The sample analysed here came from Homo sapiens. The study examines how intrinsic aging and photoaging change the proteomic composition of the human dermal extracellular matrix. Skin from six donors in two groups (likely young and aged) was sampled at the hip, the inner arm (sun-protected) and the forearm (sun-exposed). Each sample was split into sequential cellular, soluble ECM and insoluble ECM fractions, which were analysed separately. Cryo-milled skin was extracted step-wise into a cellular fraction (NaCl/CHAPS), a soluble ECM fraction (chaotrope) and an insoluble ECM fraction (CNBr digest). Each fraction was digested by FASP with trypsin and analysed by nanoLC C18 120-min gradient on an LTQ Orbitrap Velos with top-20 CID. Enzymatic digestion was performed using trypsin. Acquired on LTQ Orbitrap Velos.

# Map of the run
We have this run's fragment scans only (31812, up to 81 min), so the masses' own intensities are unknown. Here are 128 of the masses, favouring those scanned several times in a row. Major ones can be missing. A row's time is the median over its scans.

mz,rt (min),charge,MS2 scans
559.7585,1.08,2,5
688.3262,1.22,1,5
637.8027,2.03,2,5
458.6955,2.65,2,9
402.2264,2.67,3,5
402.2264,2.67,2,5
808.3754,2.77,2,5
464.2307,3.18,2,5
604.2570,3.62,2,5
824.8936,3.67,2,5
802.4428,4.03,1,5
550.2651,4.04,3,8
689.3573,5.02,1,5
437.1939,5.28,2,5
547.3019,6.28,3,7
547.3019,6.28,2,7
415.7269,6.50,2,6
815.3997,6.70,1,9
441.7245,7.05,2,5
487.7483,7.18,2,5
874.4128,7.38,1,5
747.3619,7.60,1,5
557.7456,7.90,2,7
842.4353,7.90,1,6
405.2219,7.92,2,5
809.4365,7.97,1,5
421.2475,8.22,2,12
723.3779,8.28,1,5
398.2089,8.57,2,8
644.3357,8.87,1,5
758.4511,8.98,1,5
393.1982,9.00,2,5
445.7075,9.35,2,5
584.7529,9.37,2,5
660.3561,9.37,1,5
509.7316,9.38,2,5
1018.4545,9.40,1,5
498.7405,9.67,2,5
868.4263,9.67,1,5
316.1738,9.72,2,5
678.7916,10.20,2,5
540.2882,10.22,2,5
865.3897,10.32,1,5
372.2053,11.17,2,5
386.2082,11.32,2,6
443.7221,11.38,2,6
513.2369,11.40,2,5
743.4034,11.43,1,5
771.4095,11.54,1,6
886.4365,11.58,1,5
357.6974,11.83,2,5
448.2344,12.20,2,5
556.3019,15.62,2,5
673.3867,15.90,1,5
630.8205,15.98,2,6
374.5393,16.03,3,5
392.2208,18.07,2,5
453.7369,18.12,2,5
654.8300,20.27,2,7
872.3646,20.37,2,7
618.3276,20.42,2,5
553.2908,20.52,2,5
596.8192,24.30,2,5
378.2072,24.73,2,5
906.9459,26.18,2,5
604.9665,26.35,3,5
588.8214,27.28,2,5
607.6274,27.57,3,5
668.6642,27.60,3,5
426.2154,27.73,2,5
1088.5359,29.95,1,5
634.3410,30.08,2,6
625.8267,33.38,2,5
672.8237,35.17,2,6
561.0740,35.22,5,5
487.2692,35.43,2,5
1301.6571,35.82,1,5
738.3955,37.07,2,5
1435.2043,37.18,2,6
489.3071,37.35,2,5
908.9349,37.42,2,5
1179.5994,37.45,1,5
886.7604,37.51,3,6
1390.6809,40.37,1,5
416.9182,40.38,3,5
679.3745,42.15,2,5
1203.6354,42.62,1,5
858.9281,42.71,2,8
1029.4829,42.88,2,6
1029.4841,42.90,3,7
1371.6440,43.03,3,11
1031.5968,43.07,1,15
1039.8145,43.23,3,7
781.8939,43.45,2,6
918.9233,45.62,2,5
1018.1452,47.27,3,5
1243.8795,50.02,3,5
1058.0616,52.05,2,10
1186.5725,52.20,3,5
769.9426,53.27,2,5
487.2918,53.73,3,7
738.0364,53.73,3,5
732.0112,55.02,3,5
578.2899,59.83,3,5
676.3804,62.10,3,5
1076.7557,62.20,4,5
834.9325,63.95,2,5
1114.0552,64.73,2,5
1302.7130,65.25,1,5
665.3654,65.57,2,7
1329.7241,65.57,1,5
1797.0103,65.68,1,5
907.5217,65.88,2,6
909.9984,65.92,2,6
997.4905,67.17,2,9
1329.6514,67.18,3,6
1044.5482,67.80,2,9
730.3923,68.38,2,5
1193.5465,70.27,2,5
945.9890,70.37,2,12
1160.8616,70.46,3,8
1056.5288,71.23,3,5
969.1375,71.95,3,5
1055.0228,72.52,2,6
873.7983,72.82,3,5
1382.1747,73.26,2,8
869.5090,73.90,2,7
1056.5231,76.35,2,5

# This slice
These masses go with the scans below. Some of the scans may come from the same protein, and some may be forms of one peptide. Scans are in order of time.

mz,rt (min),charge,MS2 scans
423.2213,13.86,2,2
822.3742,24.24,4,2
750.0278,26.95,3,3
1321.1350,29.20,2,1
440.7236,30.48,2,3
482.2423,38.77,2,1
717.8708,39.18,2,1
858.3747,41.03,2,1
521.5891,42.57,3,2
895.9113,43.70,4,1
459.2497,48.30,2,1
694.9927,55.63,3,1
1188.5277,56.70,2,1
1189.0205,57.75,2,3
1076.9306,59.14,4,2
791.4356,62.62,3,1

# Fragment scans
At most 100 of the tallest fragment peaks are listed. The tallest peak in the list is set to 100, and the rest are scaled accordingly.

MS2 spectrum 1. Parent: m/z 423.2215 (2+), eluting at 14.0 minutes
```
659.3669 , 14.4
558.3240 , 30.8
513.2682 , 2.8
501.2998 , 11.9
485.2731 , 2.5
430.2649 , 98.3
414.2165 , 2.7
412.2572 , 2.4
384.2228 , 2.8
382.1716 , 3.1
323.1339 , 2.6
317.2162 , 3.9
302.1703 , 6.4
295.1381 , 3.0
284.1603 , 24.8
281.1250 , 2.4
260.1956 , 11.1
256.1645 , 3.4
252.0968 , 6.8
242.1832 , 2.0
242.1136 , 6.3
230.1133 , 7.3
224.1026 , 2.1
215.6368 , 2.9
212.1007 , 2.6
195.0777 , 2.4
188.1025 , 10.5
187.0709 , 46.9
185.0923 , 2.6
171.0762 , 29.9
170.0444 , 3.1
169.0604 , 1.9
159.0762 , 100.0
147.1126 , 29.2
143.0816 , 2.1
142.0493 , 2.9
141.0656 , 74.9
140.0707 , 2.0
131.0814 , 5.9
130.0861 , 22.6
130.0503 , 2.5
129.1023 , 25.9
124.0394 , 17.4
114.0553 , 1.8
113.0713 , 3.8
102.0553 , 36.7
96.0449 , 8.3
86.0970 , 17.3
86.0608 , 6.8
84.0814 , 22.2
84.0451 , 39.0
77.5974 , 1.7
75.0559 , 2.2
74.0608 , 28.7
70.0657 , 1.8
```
Top hit: GETGAP(ox)GLK
Estimated confidence: 0.90
From: Collagen alpha-1(III) chain (COL3A1, P02461)
Peak annotations:
70.0657 → P immonium
74.0608 → T immonium
84.0451 → E-H2O immonium
84.0814 → K-NH3 immonium
86.0970 → L/I immonium
102.0553 → E immonium
129.1023 → y1-H2O
130.0861 → y1-NH3
143.0816 → P(ox)G-CO internal
147.1126 → y1
159.0762 → a2
169.0604 → b2-H2O
171.0762 → P(ox)G internal
185.0923 → AP(ox) internal
187.0709 → b2
212.1007 → TGA-H2O internal
215.6368 → y4(2+)
230.1133 → TGA internal
242.1136 → GAP(ox) internal
260.1956 → y2
284.1603 → P(ox)GL internal
317.2162 → y3
412.2572 → y4-H2O
414.2165 → p-H2O(2+)
430.2649 → y4
501.2998 → y5
558.3240 → y6
659.3669 → y7

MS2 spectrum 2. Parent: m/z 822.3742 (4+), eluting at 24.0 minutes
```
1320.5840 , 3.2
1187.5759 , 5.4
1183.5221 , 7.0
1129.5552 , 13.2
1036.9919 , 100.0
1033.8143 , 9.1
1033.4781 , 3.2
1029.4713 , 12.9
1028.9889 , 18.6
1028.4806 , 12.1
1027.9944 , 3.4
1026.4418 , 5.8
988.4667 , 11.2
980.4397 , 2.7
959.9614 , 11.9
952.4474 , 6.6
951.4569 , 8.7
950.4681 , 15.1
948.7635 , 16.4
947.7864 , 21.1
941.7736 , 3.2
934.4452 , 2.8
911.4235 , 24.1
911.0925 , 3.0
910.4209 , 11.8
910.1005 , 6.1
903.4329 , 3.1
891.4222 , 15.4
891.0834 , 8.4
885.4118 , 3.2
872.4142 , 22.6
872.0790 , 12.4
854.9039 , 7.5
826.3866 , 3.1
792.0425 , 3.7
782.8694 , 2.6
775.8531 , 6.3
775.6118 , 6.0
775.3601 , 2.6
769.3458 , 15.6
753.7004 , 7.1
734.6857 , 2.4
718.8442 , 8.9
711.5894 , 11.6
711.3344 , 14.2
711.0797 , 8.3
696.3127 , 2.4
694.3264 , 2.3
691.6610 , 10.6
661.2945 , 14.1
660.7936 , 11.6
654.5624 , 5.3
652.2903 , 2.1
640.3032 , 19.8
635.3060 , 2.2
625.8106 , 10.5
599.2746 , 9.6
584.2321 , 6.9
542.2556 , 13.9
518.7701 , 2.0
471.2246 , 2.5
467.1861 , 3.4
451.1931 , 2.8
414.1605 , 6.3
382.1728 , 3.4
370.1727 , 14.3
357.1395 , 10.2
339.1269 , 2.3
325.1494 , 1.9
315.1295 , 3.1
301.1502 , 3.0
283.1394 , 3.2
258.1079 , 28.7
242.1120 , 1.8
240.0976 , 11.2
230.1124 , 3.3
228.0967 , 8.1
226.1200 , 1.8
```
Top hit: GM(ox)P(ox)GSPGGPGSDGKPGPP(ox)GSQGESGRP(ox)GPP(ox)GPSGPR
Estimated confidence: 0.15
Alternatives: GMP(ox)GSP(ox)GGPGSDGKPGPP(ox)GSQGESGRP(ox)GP(ox)PGPSGPR 0.10; GMP(ox)GSPGGP(ox)GSDGKPGPP(ox)GSQGESGRP(ox)GP(ox)PGPSGPR 0.10
From: Collagen alpha-1(III) chain (COL3A1, P02461), if the peptide is right
Peak annotations under the best match:
240.0976 → P(ox)GS-H2O internal
242.1120 → GSP internal
258.1079 → P(ox)GS internal
301.1502 → DGK internal
315.1295 → QGE internal
325.1494 → GPP(ox)G internal
357.1395 → PGSD internal
414.1605 → PGSDG internal
542.2556 → PGSDGK internal
625.8106 → y13(2+)
640.3032 → y20(3+)
691.6610 → y22(3+)
718.8442 → y15(2+)
782.8694 → y16(2+)
826.3866 → y17(2+)
854.9039 → y18(2+)
872.0790 → y28(3+)
872.4142 → y28(3+)+i
891.0834 → y29(3+)
891.4222 → y29(3+)+i
910.1005 → y30(3+)
911.4235 → y19(2+)
950.4681 → y10
959.9614 → y20(2+)
988.4667 → y21(2+)
1027.9944 → y22-H2O(2+)
1028.4806 → y22-NH3(2+)
1028.9889 → y22-NH3(2+)+i
1036.9919 → y22(2+)
1129.5552 → y24(2+)

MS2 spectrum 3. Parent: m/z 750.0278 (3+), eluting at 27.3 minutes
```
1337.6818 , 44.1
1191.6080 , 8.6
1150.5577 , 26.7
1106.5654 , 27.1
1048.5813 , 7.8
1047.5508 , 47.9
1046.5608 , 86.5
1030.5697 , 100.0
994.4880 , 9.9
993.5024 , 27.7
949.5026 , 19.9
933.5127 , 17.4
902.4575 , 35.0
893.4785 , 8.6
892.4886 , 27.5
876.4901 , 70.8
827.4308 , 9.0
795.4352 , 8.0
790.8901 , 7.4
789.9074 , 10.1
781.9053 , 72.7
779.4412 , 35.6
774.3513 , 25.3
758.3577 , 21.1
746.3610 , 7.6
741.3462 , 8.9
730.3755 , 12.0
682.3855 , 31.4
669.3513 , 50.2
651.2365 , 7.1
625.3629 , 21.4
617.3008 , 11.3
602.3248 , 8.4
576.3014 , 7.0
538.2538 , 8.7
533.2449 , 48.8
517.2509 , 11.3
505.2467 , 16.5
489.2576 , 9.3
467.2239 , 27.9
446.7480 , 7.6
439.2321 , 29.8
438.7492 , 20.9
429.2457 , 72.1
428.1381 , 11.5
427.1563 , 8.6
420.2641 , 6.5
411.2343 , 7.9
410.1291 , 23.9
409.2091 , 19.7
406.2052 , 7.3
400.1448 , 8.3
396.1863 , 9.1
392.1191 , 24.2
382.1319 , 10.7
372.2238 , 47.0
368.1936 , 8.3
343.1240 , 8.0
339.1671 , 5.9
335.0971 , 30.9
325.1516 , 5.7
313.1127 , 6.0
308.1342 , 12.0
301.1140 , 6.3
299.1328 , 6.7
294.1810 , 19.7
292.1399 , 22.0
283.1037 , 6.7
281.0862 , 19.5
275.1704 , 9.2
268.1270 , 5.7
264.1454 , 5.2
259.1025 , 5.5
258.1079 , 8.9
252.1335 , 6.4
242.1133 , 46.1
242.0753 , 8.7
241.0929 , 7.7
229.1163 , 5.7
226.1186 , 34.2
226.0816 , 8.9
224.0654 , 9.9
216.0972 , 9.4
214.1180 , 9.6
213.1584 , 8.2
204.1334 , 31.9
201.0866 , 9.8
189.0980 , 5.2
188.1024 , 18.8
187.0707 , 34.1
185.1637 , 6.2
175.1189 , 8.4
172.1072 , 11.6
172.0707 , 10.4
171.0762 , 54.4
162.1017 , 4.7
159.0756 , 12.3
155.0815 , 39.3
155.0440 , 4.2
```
Top hit: GENGSP(ox)GAPGAPGHP(ox)GPPGPVGPAGK
Estimated confidence: 0.40
Alternatives: GENGSP(ox)GAPGAP(ox)GHPGPPGPVGPAGK 0.25
From: Collagen alpha-1(III) chain (COL3A1, P02461), if the peptide is right
Peak annotations under the best match:
159.0756 → a2
187.0707 → b2
204.1334 → y2
226.1186 → GAP internal
241.0929 → NGS-H2O internal
242.1133 → P(ox)GA internal
252.1335 → GPP internal
258.1079 → GSP(ox) internal
259.1025 → NGS internal
268.1270 → P(ox)GP internal
275.1704 → y3
283.1037 → b3-H2O
292.1399 → PGH internal
301.1140 → b3
308.1342 → GHP(ox) internal
339.1671 → P(ox)GAP internal
372.2238 → y4
396.1863 → P(ox)GAPG internal
427.1563 → b5-H2O
428.1381 → b5-NH3
429.2457 → y5
438.7492 → y10(2+)
467.2239 → P(ox)GAPGA internal
517.2509 → PGAPGH internal
625.3629 → y7
669.3513 → y15(2+)
682.3855 → y8
779.4412 → y9
781.9053 → y18(2+)
876.4901 → y10
902.4575 → y21(2+)
933.5127 → y11
1046.5608 → y12
1337.6818 → y15

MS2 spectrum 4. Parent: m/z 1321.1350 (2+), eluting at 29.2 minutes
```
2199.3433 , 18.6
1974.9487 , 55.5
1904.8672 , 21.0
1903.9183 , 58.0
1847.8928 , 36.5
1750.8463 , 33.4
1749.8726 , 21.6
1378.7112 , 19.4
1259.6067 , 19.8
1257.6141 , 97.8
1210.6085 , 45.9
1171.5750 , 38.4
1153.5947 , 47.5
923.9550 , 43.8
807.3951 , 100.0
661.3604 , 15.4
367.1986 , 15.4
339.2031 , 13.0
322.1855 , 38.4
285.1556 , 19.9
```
Top hit: GEGGPP(ox)GVAGPP(ox)GGSGPAGP(ox)P(ox)GPQGVKGER
Estimated confidence: 0.15
Alternatives: GEGGPP(ox)GVAGPP(ox)GGSGPAGPP(ox)GP(ox)QGVKGER 0.15
From: Collagen alpha-1(III) chain (COL3A1, P02461), if the peptide is right
Peak annotations under the best match:
285.1556 → QGV internal
367.1986 → PP(ox)GV internal
923.9550 → y20(2+)
1153.5947 → y11
1210.6085 → y12
1378.7112 → y14
1749.8726 → y19
1903.9183 → y21
1974.9487 → y22

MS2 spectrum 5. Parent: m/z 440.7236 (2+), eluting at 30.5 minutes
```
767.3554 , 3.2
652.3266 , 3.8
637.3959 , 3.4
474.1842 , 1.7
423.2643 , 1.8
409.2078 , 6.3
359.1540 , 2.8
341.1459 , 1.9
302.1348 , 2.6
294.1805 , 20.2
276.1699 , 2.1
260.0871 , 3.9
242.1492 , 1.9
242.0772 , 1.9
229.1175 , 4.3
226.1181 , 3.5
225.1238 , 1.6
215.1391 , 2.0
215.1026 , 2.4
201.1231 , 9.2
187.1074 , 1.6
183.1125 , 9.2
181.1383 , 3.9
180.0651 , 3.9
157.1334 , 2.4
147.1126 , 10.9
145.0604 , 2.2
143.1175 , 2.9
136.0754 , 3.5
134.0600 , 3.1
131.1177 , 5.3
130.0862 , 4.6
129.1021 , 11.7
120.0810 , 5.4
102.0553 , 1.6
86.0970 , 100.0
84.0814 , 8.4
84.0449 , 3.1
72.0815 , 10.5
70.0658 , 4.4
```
Top hit: LDGSVDFK
Estimated confidence: 0.99
From: Fibrinogen gamma chain (FGG, P02679)
Peak annotations:
72.0815 → V immonium
84.0814 → K-NH3 immonium
86.0970 → L/I immonium
120.0810 → F immonium
129.1021 → y1-H2O
130.0862 → y1-NH3
145.0604 → GS internal
147.1126 → y1
187.1074 → SV internal
201.1231 → a2
215.1026 → VD internal
229.1175 → b2
242.0772 → DGS-H2O internal
260.0871 → DGS internal
276.1699 → y2-H2O
294.1805 → y2
302.1348 → SVD internal
359.1540 → DGSV internal
409.2078 → y3
652.3266 → y6
767.3554 → y7

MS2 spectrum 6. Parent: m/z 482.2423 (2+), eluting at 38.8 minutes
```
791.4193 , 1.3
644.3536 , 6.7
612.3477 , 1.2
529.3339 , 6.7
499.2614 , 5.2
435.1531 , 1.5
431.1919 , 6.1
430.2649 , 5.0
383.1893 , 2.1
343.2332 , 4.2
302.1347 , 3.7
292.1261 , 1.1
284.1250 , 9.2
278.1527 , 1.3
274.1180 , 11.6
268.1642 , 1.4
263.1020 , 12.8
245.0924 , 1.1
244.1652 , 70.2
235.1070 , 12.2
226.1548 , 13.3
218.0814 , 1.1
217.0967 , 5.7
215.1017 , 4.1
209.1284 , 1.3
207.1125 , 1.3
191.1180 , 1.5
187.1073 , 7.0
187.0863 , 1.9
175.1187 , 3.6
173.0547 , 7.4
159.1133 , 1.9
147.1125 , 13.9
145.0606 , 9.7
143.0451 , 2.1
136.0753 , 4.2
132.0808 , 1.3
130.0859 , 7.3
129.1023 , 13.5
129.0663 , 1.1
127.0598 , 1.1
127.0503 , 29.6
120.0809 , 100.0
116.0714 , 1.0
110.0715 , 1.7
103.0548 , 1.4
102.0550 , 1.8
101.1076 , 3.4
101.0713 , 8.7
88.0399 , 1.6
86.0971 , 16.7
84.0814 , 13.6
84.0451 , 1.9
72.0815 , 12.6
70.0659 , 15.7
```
Top hit: GDFDVSVPK
Estimated confidence: 0.99
From: Neuroblast differentiation-associated protein AHNAK (AHNAK, Q09666)
Peak annotations:
70.0659 → P immonium
72.0815 → V immonium
84.0814 → K-NH3 immonium
88.0399 → D immonium
101.1076 → K immonium
120.0809 → F immonium
129.1023 → y1-H2O
130.0859 → y1-NH3
145.0606 → a2
147.1125 → y1
159.1133 → VS-CO internal
173.0547 → b2
187.1073 → VS internal
215.1017 → DV internal
226.1548 → y2-H2O
235.1070 → DF-CO internal
244.1652 → y2
263.1020 → DF internal
284.1250 → DVS-H2O internal
292.1261 → a3
302.1347 → DVS internal
343.2332 → y3
430.2649 → y4
435.1531 → b4
529.3339 → y5
644.3536 → y6

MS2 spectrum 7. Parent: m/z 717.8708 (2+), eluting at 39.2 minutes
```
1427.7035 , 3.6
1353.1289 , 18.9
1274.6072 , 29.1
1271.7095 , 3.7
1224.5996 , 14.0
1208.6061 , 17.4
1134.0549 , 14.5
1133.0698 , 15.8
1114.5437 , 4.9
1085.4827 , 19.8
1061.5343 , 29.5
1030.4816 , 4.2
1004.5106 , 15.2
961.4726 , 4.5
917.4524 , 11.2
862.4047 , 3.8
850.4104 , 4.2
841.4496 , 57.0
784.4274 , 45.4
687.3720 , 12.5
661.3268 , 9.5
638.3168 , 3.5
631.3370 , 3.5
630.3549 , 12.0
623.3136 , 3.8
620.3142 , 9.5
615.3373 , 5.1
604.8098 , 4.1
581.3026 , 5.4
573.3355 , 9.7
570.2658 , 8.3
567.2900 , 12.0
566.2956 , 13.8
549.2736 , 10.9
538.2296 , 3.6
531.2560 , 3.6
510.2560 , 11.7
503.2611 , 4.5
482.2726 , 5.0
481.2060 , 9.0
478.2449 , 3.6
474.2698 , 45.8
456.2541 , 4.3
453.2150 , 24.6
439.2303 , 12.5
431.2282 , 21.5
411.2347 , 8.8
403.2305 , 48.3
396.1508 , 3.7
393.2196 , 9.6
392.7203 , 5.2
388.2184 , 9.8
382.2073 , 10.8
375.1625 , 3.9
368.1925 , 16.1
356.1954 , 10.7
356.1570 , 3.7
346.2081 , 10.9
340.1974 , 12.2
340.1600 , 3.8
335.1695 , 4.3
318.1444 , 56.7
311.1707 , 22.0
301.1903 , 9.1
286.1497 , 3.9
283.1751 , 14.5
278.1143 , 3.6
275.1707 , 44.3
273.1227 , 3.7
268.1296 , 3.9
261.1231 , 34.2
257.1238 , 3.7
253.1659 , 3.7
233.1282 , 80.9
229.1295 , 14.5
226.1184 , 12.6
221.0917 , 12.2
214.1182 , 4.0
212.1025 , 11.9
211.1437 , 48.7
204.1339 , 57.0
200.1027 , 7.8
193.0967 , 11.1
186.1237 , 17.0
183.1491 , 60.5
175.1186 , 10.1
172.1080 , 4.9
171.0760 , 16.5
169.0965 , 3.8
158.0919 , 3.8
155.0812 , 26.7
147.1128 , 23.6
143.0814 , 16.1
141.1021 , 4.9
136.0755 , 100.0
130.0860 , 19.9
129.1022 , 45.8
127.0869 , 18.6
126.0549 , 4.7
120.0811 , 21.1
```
Top hit: LPYGYGPGGVAGAAGK
Estimated confidence: 0.99
From: Elastin (ELN, P15502)
Peak annotations:
127.0869 → GP-CO internal
129.1022 → y1-H2O
130.0860 → y1-NH3
136.0755 → Y immonium
143.0814 → AA internal
147.1128 → y1
155.0812 → GP internal
183.1491 → a2
186.1237 → y2-H2O
193.0967 → YG-CO internal
200.1027 → AGA internal
204.1339 → y2
211.1437 → b2
212.1025 → GPG internal
214.1182 → GGV internal
221.0917 → YG internal
233.1282 → PY-CO internal
257.1238 → GAAG internal
261.1231 → PY internal
275.1707 → y3
278.1143 → GYG internal
311.1707 → PGGV internal
318.1444 → PYG internal
346.2081 → y4
356.1954 → b3-H2O
375.1625 → GYGP internal
382.2073 → PGGVA internal
392.7203 → y10(2+)
403.2305 → y5
431.2282 → b4
439.2303 → PGGVAG internal
474.2698 → y6
481.2060 → PYGY internal
538.2296 → PYGYG internal
573.3355 → y7
630.3549 → y8
661.3268 → y15(2+)
687.3720 → y9
784.4274 → y10
841.4496 → y11
862.4047 → b9
961.4726 → b10
1004.5106 → y12
1061.5343 → y13
1224.5996 → y14

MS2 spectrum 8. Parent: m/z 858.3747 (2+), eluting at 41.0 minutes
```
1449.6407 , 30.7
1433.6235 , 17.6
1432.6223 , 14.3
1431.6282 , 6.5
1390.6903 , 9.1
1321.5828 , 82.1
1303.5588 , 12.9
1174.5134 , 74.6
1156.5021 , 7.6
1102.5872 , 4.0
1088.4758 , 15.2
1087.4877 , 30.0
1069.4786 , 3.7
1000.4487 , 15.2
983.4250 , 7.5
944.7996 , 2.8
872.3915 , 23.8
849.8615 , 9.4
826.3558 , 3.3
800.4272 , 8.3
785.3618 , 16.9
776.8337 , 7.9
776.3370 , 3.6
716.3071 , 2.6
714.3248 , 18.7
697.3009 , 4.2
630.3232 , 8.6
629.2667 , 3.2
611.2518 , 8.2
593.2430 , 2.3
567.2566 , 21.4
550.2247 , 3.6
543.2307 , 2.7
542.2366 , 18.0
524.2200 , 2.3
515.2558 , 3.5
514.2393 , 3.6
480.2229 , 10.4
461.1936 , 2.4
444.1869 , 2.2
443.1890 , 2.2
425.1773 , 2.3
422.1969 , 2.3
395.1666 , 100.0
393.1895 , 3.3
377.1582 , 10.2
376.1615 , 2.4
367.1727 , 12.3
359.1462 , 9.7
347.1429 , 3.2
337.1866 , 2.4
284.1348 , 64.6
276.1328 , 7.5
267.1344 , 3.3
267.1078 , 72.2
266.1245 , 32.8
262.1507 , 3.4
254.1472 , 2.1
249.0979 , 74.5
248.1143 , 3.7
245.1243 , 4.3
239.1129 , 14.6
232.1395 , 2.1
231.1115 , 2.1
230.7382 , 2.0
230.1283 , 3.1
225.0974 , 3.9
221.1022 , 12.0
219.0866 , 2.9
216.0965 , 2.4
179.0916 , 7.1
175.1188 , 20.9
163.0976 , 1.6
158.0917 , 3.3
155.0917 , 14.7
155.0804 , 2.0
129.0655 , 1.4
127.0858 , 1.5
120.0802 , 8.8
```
Top hit: (ac)-SHQFSSQSAFSSMSR
Estimated confidence: 0.99
From: Keratin, type II cytoskeletal 1b (KRT77, Q7Z794) (or a close relative)
Peak annotations:
120.0802 → F immonium
158.0917 → y1-NH3
175.1188 → y1
216.0965 → SQ internal
239.1129 → a2
245.1243 → y2-NH3
249.0979 → b2-H2O
262.1507 → y2
266.1245 → HQ internal
267.1078 → b2
276.1328 → QF internal
367.1727 → a3
376.1615 → y3-NH3
377.1582 → b3-H2O
393.1895 → y3
395.1666 → b3
480.2229 → y4
514.2393 → a4
524.2200 → b4-H2O
542.2366 → b4
550.2247 → y5-NH3
567.2566 → y5
611.2518 → b5-H2O
629.2667 → b5
697.3009 → y6-NH3
714.3248 → y6
785.3618 → y7
849.8615 → p-NH3(2+)
872.3915 → y8
983.4250 → y9-NH3
1000.4487 → y9
1069.4786 → y10-H2O
1087.4877 → y10
1156.5021 → y11-H2O
1174.5134 → y11
1321.5828 → y12
1431.6282 → y13-H2O
1432.6223 → y13-NH3
1433.6235 → y13-NH3+i
1449.6407 → y13

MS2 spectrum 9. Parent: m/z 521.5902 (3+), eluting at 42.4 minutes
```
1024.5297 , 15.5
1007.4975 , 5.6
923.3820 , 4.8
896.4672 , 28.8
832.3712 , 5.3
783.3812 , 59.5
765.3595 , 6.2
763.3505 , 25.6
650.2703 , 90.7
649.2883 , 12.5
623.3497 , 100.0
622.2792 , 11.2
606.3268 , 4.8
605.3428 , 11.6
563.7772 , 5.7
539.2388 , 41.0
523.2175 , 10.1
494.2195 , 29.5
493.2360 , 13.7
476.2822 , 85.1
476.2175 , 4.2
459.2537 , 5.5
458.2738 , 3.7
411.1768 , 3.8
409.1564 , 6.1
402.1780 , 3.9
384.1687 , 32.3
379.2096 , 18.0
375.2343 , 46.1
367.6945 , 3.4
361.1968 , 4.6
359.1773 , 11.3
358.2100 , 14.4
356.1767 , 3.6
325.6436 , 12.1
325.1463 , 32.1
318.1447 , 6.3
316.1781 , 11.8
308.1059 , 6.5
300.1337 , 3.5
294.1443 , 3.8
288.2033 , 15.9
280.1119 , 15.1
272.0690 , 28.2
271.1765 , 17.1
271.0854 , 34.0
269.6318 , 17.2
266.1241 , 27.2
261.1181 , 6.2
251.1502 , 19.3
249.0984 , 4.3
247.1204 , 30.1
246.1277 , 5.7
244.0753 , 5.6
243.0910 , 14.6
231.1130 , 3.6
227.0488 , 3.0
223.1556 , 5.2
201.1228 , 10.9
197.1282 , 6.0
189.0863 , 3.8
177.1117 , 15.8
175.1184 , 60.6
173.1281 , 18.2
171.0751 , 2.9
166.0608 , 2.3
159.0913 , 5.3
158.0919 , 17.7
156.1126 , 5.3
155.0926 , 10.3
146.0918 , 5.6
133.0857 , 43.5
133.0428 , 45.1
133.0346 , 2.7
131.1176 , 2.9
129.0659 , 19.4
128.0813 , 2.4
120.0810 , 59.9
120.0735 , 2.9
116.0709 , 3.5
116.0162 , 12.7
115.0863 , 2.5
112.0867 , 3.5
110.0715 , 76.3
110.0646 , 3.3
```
Top hit: QC(cam)IHQLC(cam)FTSLR
Estimated confidence: 0.99
From: Microfibrillar-associated protein 5 (MFAP5, Q13361)
Peak annotations:
110.0715 → H immonium
112.0867 → R-NH3 immonium
120.0810 → F immonium
133.0428 → C(cam) immonium
158.0919 → y1-NH3
171.0751 → TS-H2O internal
173.1281 → SL-CO internal
175.1184 → y1
189.0863 → TS internal
201.1228 → SL internal
223.1556 → IH-CO internal
251.1502 → IH internal
261.1181 → b4-H2O(2+)
266.1241 → HQ internal
271.0854 → b2-H2O
271.1765 → y2-NH3
272.0690 → b2-NH3
280.1119 → C(cam)F-CO internal
288.2033 → y2
308.1059 → C(cam)F internal
325.1463 → b5-H2O(2+)
325.6436 → b5-NH3(2+)
358.2100 → y3-NH3
375.2343 → y3
379.2096 → IHQ internal
384.1687 → b3-H2O
402.1780 → b3
409.1564 → C(cam)FT internal
458.2738 → y4-H2O
459.2537 → y4-NH3
476.2822 → y4
539.2388 → b4
605.3428 → y5-H2O
606.3268 → y5-NH3
623.3497 → y5
649.2883 → b5-H2O
650.2703 → b5-NH3
763.3505 → b6-NH3
783.3812 → y6
896.4672 → y7
923.3820 → b7-NH3
1007.4975 → y8-NH3
1024.5297 → y8

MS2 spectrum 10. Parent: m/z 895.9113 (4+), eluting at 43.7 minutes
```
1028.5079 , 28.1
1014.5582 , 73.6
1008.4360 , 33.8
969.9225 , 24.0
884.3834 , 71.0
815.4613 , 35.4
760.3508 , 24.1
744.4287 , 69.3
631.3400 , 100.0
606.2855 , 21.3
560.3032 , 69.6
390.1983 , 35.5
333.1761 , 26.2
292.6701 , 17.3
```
Top hit: GSEGSP(ox)GHP(ox)GQP(ox)GPPGPP(ox)GAPGPC(cam)C(cam)GGVGAAAIAGIGGEK
Estimated confidence: 0.10
Alternatives: GSEGSP(ox)GHP(ox)GQP(ox)GPP(ox)GPPGAPGPC(cam)C(cam)GGVGAAAIAGIGGEK 0.10; GSEGSP(ox)GHP(ox)GQP(ox)GPPGPPGAP(ox)GPC(cam)C(cam)GGVGAAAIAGIGGEK 0.10
From: Collagen alpha-1(III) chain (COL3A1, P02461), if the peptide is right
Peak annotations under the best match:
333.1761 → y3
390.1983 → y4
560.3032 → y6
631.3400 → y7
744.4287 → y8
815.4613 → y9
1008.4360 → b23-H2O(2+)
1014.5582 → y12

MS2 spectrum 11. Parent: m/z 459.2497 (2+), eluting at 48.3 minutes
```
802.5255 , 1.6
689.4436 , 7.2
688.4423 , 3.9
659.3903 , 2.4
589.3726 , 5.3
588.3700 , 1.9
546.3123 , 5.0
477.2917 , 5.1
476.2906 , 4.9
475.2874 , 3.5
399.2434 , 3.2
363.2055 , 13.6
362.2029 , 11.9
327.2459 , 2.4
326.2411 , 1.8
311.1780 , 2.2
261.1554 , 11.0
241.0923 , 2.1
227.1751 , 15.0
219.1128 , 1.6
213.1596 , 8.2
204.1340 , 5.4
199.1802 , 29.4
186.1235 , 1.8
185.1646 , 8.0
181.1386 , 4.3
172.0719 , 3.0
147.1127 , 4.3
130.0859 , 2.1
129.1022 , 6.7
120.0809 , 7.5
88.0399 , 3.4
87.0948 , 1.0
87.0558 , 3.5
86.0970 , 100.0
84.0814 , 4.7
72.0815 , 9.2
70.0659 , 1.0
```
Top hit: NGSLFAFR(+6)
Estimated confidence: 0.85
From: Vitronectin (VTN, P04004)
Peak annotations:
86.0970 → L/I immonium
87.0558 → a1
120.0809 → F immonium
172.0719 → b2
181.1386 → y1
219.1128 → FA internal
241.0923 → b3-H2O
311.1780 → y2-NH3
399.2434 → y3
546.3123 → y4
659.3903 → y5

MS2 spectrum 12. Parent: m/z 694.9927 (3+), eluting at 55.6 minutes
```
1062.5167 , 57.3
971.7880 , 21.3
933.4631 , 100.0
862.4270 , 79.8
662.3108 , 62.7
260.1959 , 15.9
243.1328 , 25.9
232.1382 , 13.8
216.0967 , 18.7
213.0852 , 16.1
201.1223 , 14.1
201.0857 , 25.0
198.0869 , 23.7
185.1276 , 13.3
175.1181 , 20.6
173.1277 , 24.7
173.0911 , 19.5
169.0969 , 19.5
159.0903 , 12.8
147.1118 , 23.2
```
Top hit: unassigned

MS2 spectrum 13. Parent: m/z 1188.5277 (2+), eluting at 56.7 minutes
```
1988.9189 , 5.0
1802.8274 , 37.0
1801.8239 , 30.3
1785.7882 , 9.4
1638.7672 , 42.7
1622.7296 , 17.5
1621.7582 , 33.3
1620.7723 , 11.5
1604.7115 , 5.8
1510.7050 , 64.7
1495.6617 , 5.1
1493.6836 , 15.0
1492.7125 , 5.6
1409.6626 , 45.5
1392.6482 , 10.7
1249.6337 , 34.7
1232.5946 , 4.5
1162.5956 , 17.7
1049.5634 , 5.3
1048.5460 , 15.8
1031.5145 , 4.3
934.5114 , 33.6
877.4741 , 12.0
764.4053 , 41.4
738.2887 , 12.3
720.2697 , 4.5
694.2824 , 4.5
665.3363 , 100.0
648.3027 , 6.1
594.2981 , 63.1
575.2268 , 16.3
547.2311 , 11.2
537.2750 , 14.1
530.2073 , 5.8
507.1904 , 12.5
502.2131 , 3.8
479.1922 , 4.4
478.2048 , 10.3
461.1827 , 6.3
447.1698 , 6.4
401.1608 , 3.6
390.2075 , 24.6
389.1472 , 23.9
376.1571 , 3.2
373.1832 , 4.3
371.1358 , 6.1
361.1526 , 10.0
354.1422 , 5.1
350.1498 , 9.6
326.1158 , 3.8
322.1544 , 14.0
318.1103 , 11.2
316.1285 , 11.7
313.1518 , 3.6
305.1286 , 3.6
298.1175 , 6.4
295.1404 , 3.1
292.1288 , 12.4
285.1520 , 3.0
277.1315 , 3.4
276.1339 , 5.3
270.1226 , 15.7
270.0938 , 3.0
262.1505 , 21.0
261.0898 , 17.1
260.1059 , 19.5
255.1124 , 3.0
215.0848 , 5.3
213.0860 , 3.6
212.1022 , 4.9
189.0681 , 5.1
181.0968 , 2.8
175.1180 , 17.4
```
Top hit: AGMEWYQTC(cam)SNNGLVAGFQSR
Estimated confidence: 0.99
From: Dermatopontin (DPT, Q07507)
Peak annotations:
175.1180 → y1
189.0681 → GM internal
260.1059 → b3
261.0898 → ME internal
262.1505 → y2
276.1339 → FQ internal
292.1288 → YQ internal
298.1175 → EW-H2O internal
316.1285 → EW internal
318.1103 → GME internal
322.1544 → WY-CO internal
350.1498 → WY internal
361.1526 → a4
371.1358 → b4-H2O
373.1832 → y3-NH3
389.1472 → b4
390.2075 → y3
447.1698 → MEW internal
461.1827 → EWY-H2O internal
478.2048 → WYQ internal
479.1922 → EWY internal
537.2750 → y4
547.2311 → a5
575.2268 → b5
594.2981 → y5
648.3027 → y6-NH3
665.3363 → y6
720.2697 → b6-H2O
738.2887 → b6
764.4053 → y7
877.4741 → y8
934.5114 → y9
1031.5145 → y10-NH3
1048.5460 → y10
1162.5956 → y11
1232.5946 → y12-NH3
1249.6337 → y12
1392.6482 → y13-NH3
1409.6626 → y13
1492.7125 → y14-H2O
1493.6836 → y14-NH3
1510.7050 → y14
1620.7723 → y15-H2O
1621.7582 → y15-NH3
1638.7672 → y15
1801.8239 → y16
1802.8274 → y16+i

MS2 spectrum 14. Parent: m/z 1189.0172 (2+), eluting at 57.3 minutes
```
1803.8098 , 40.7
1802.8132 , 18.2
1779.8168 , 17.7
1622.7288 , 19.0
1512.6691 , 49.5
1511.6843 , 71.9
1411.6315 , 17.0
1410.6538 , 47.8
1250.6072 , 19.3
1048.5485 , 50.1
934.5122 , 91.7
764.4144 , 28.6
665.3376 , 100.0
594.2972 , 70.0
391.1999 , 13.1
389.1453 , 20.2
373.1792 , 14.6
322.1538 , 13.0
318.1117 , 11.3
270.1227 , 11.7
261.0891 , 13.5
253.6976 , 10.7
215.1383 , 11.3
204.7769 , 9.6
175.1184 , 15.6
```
Against scan 13, this peptide measures about 0.98 Da heavier. Recurring here: scan 13's b4, y1, y5, y6, y7, y9 and y10. Moved by the same mass: that scan's y12 to 1250.6072, y13 to 1410.6538, y14 to 1511.6843, y16 to 1802.8132.
Top hit: AGMEWYQTC(cam)SN(deam)NGLVAGFQSR
Estimated confidence: 0.80
Alternatives: AGMEWYQTC(cam)SNN(deam)GLVAGFQSR 0.15
From: Dermatopontin (DPT, Q07507)
Peak annotations under the best match:
175.1184 → y1
261.0891 → ME internal
318.1117 → GME internal
373.1792 → y3-NH3
389.1453 → b4
594.2972 → y5
665.3376 → y6
764.4144 → y7
934.5122 → y9
1048.5485 → y10
1250.6072 → y12
1410.6538 → y13
1511.6843 → y14
1622.7288 → y15-NH3
1802.8132 → y16

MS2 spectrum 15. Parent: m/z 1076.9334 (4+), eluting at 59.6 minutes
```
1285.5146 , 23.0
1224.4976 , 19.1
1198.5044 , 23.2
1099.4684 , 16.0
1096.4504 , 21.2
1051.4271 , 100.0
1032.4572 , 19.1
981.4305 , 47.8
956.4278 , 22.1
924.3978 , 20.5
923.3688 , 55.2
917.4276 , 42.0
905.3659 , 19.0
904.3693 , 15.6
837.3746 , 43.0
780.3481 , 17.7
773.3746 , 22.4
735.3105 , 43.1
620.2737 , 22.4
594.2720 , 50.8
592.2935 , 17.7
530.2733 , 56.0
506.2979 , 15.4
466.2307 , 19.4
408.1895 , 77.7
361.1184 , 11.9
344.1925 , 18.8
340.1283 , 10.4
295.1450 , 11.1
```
Top hit: FFTSHN(deam)GMQFSTWDNDNDKFEGNC(cam)AEQDGSGWWM(ox)NK
Estimated confidence: 0.75
Alternatives: FFTSHN(deam)GMQFSTWDNDNDKFEGNC(cam)AEQDGSGWW(ox)MNK 0.10
From: Fibrinogen gamma chain (FGG, P02679)
Peak annotations under the best match:
295.1450 → b2
344.1925 → y3-CH4SO
361.1184 → C(cam)AE internal
408.1895 → y3
530.2733 → y4-CH4SO
594.2720 → y4
620.2737 → b5
735.3105 → b6
773.3746 → y6-CH4SO
780.3481 → y5
837.3746 → y6
905.3659 → b8-H2O
917.4276 → y8-CH4SO
923.3688 → b8
924.3978 → y7
981.4305 → y8
1032.4572 → y9-CH4SO
1051.4271 → b9
1096.4504 → y9
1198.5044 → b10
1224.4976 → y10
1285.5146 → b11

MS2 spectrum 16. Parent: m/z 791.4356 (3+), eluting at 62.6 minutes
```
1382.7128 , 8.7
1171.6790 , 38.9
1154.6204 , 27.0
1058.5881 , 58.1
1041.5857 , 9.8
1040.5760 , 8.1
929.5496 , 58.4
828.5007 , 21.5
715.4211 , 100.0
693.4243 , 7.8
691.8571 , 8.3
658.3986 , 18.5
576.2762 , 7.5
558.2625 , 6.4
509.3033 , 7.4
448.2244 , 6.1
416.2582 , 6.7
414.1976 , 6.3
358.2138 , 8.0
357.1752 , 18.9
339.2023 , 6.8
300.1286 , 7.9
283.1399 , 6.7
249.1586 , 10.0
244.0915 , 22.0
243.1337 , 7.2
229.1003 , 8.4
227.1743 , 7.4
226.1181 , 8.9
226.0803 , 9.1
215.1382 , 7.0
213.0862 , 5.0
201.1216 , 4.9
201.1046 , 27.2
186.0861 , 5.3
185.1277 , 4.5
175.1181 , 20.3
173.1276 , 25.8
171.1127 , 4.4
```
Top hit: VGLNELYNGQILETIGGK(cam)QLR
Estimated confidence: 0.40
From: Periostin (POSTN, Q15063), if the peptide is right
Peak annotations:
171.1127 → GL internal
175.1181 → y1
186.0861 → GQ internal
215.1382 → TI internal
226.0803 → NE-H2O internal
227.1743 → IL internal
243.1337 → EL internal
244.0915 → NE internal
300.1286 → NGQ internal
357.1752 → LNE internal
358.2138 → y6(2+)
414.1976 → GLNE internal
416.2582 → y3
658.3986 → y5
715.4211 → y6
828.5007 → y7
929.5496 → y8
1040.5760 → y9-H2O
1041.5857 → y9-H2O+i
1058.5881 → y9
1171.6790 → y10

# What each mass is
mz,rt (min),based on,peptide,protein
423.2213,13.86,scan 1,GETGAP(ox)GLK,COL3A1
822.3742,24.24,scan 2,GM(ox)P(ox)GSPGGPGSDGKPGPP(ox)GSQGESGRP(ox)GPP(ox)GPSGPR (only a guess),"COL3A1, if the peptide is right"
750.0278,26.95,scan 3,GENGSP(ox)GAPGAPGHP(ox)GPPGPVGPAGK (only a guess),"COL3A1, if the peptide is right"
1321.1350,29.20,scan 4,GEGGPP(ox)GVAGPP(ox)GGSGPAGP(ox)P(ox)GPQGVKGER (only a guess),"COL3A1, if the peptide is right"
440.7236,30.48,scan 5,LDGSVDFK,FGG
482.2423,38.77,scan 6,GDFDVSVPK,AHNAK
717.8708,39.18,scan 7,LPYGYGPGGVAGAAGK,ELN
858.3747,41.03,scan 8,(ac)-SHQFSSQSAFSSMSR,KRT77 (or a close relative)
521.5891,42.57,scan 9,QC(cam)IHQLC(cam)FTSLR,MFAP5
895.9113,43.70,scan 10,GSEGSP(ox)GHP(ox)GQP(ox)GPPGPP(ox)GAPGPC(cam)C(cam)GGVGAAAIAGIGGEK (only a guess),"COL3A1, if the peptide is right"
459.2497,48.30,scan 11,NGSLFAFR(+6),VTN
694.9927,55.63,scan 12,no label,-
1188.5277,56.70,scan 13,AGMEWYQTC(cam)SNNGLVAGFQSR,DPT
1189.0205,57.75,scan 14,AGMEWYQTC(cam)SN(deam)NGLVAGFQSR (site uncertain),DPT
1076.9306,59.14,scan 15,FFTSHN(deam)GMQFSTWDNDNDKFEGNC(cam)AEQDGSGWWM(ox)NK (site uncertain),FGG
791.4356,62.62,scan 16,VGLNELYNGQILETIGGK(cam)QLR (only a guess),"POSTN, if the peptide is right"

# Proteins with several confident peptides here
- Scans 5 and 15: 2 peptides of Fibrinogen gamma chain (FGG, P02679). These scans cover residues 224-231 and 329-364 of its 453 residues.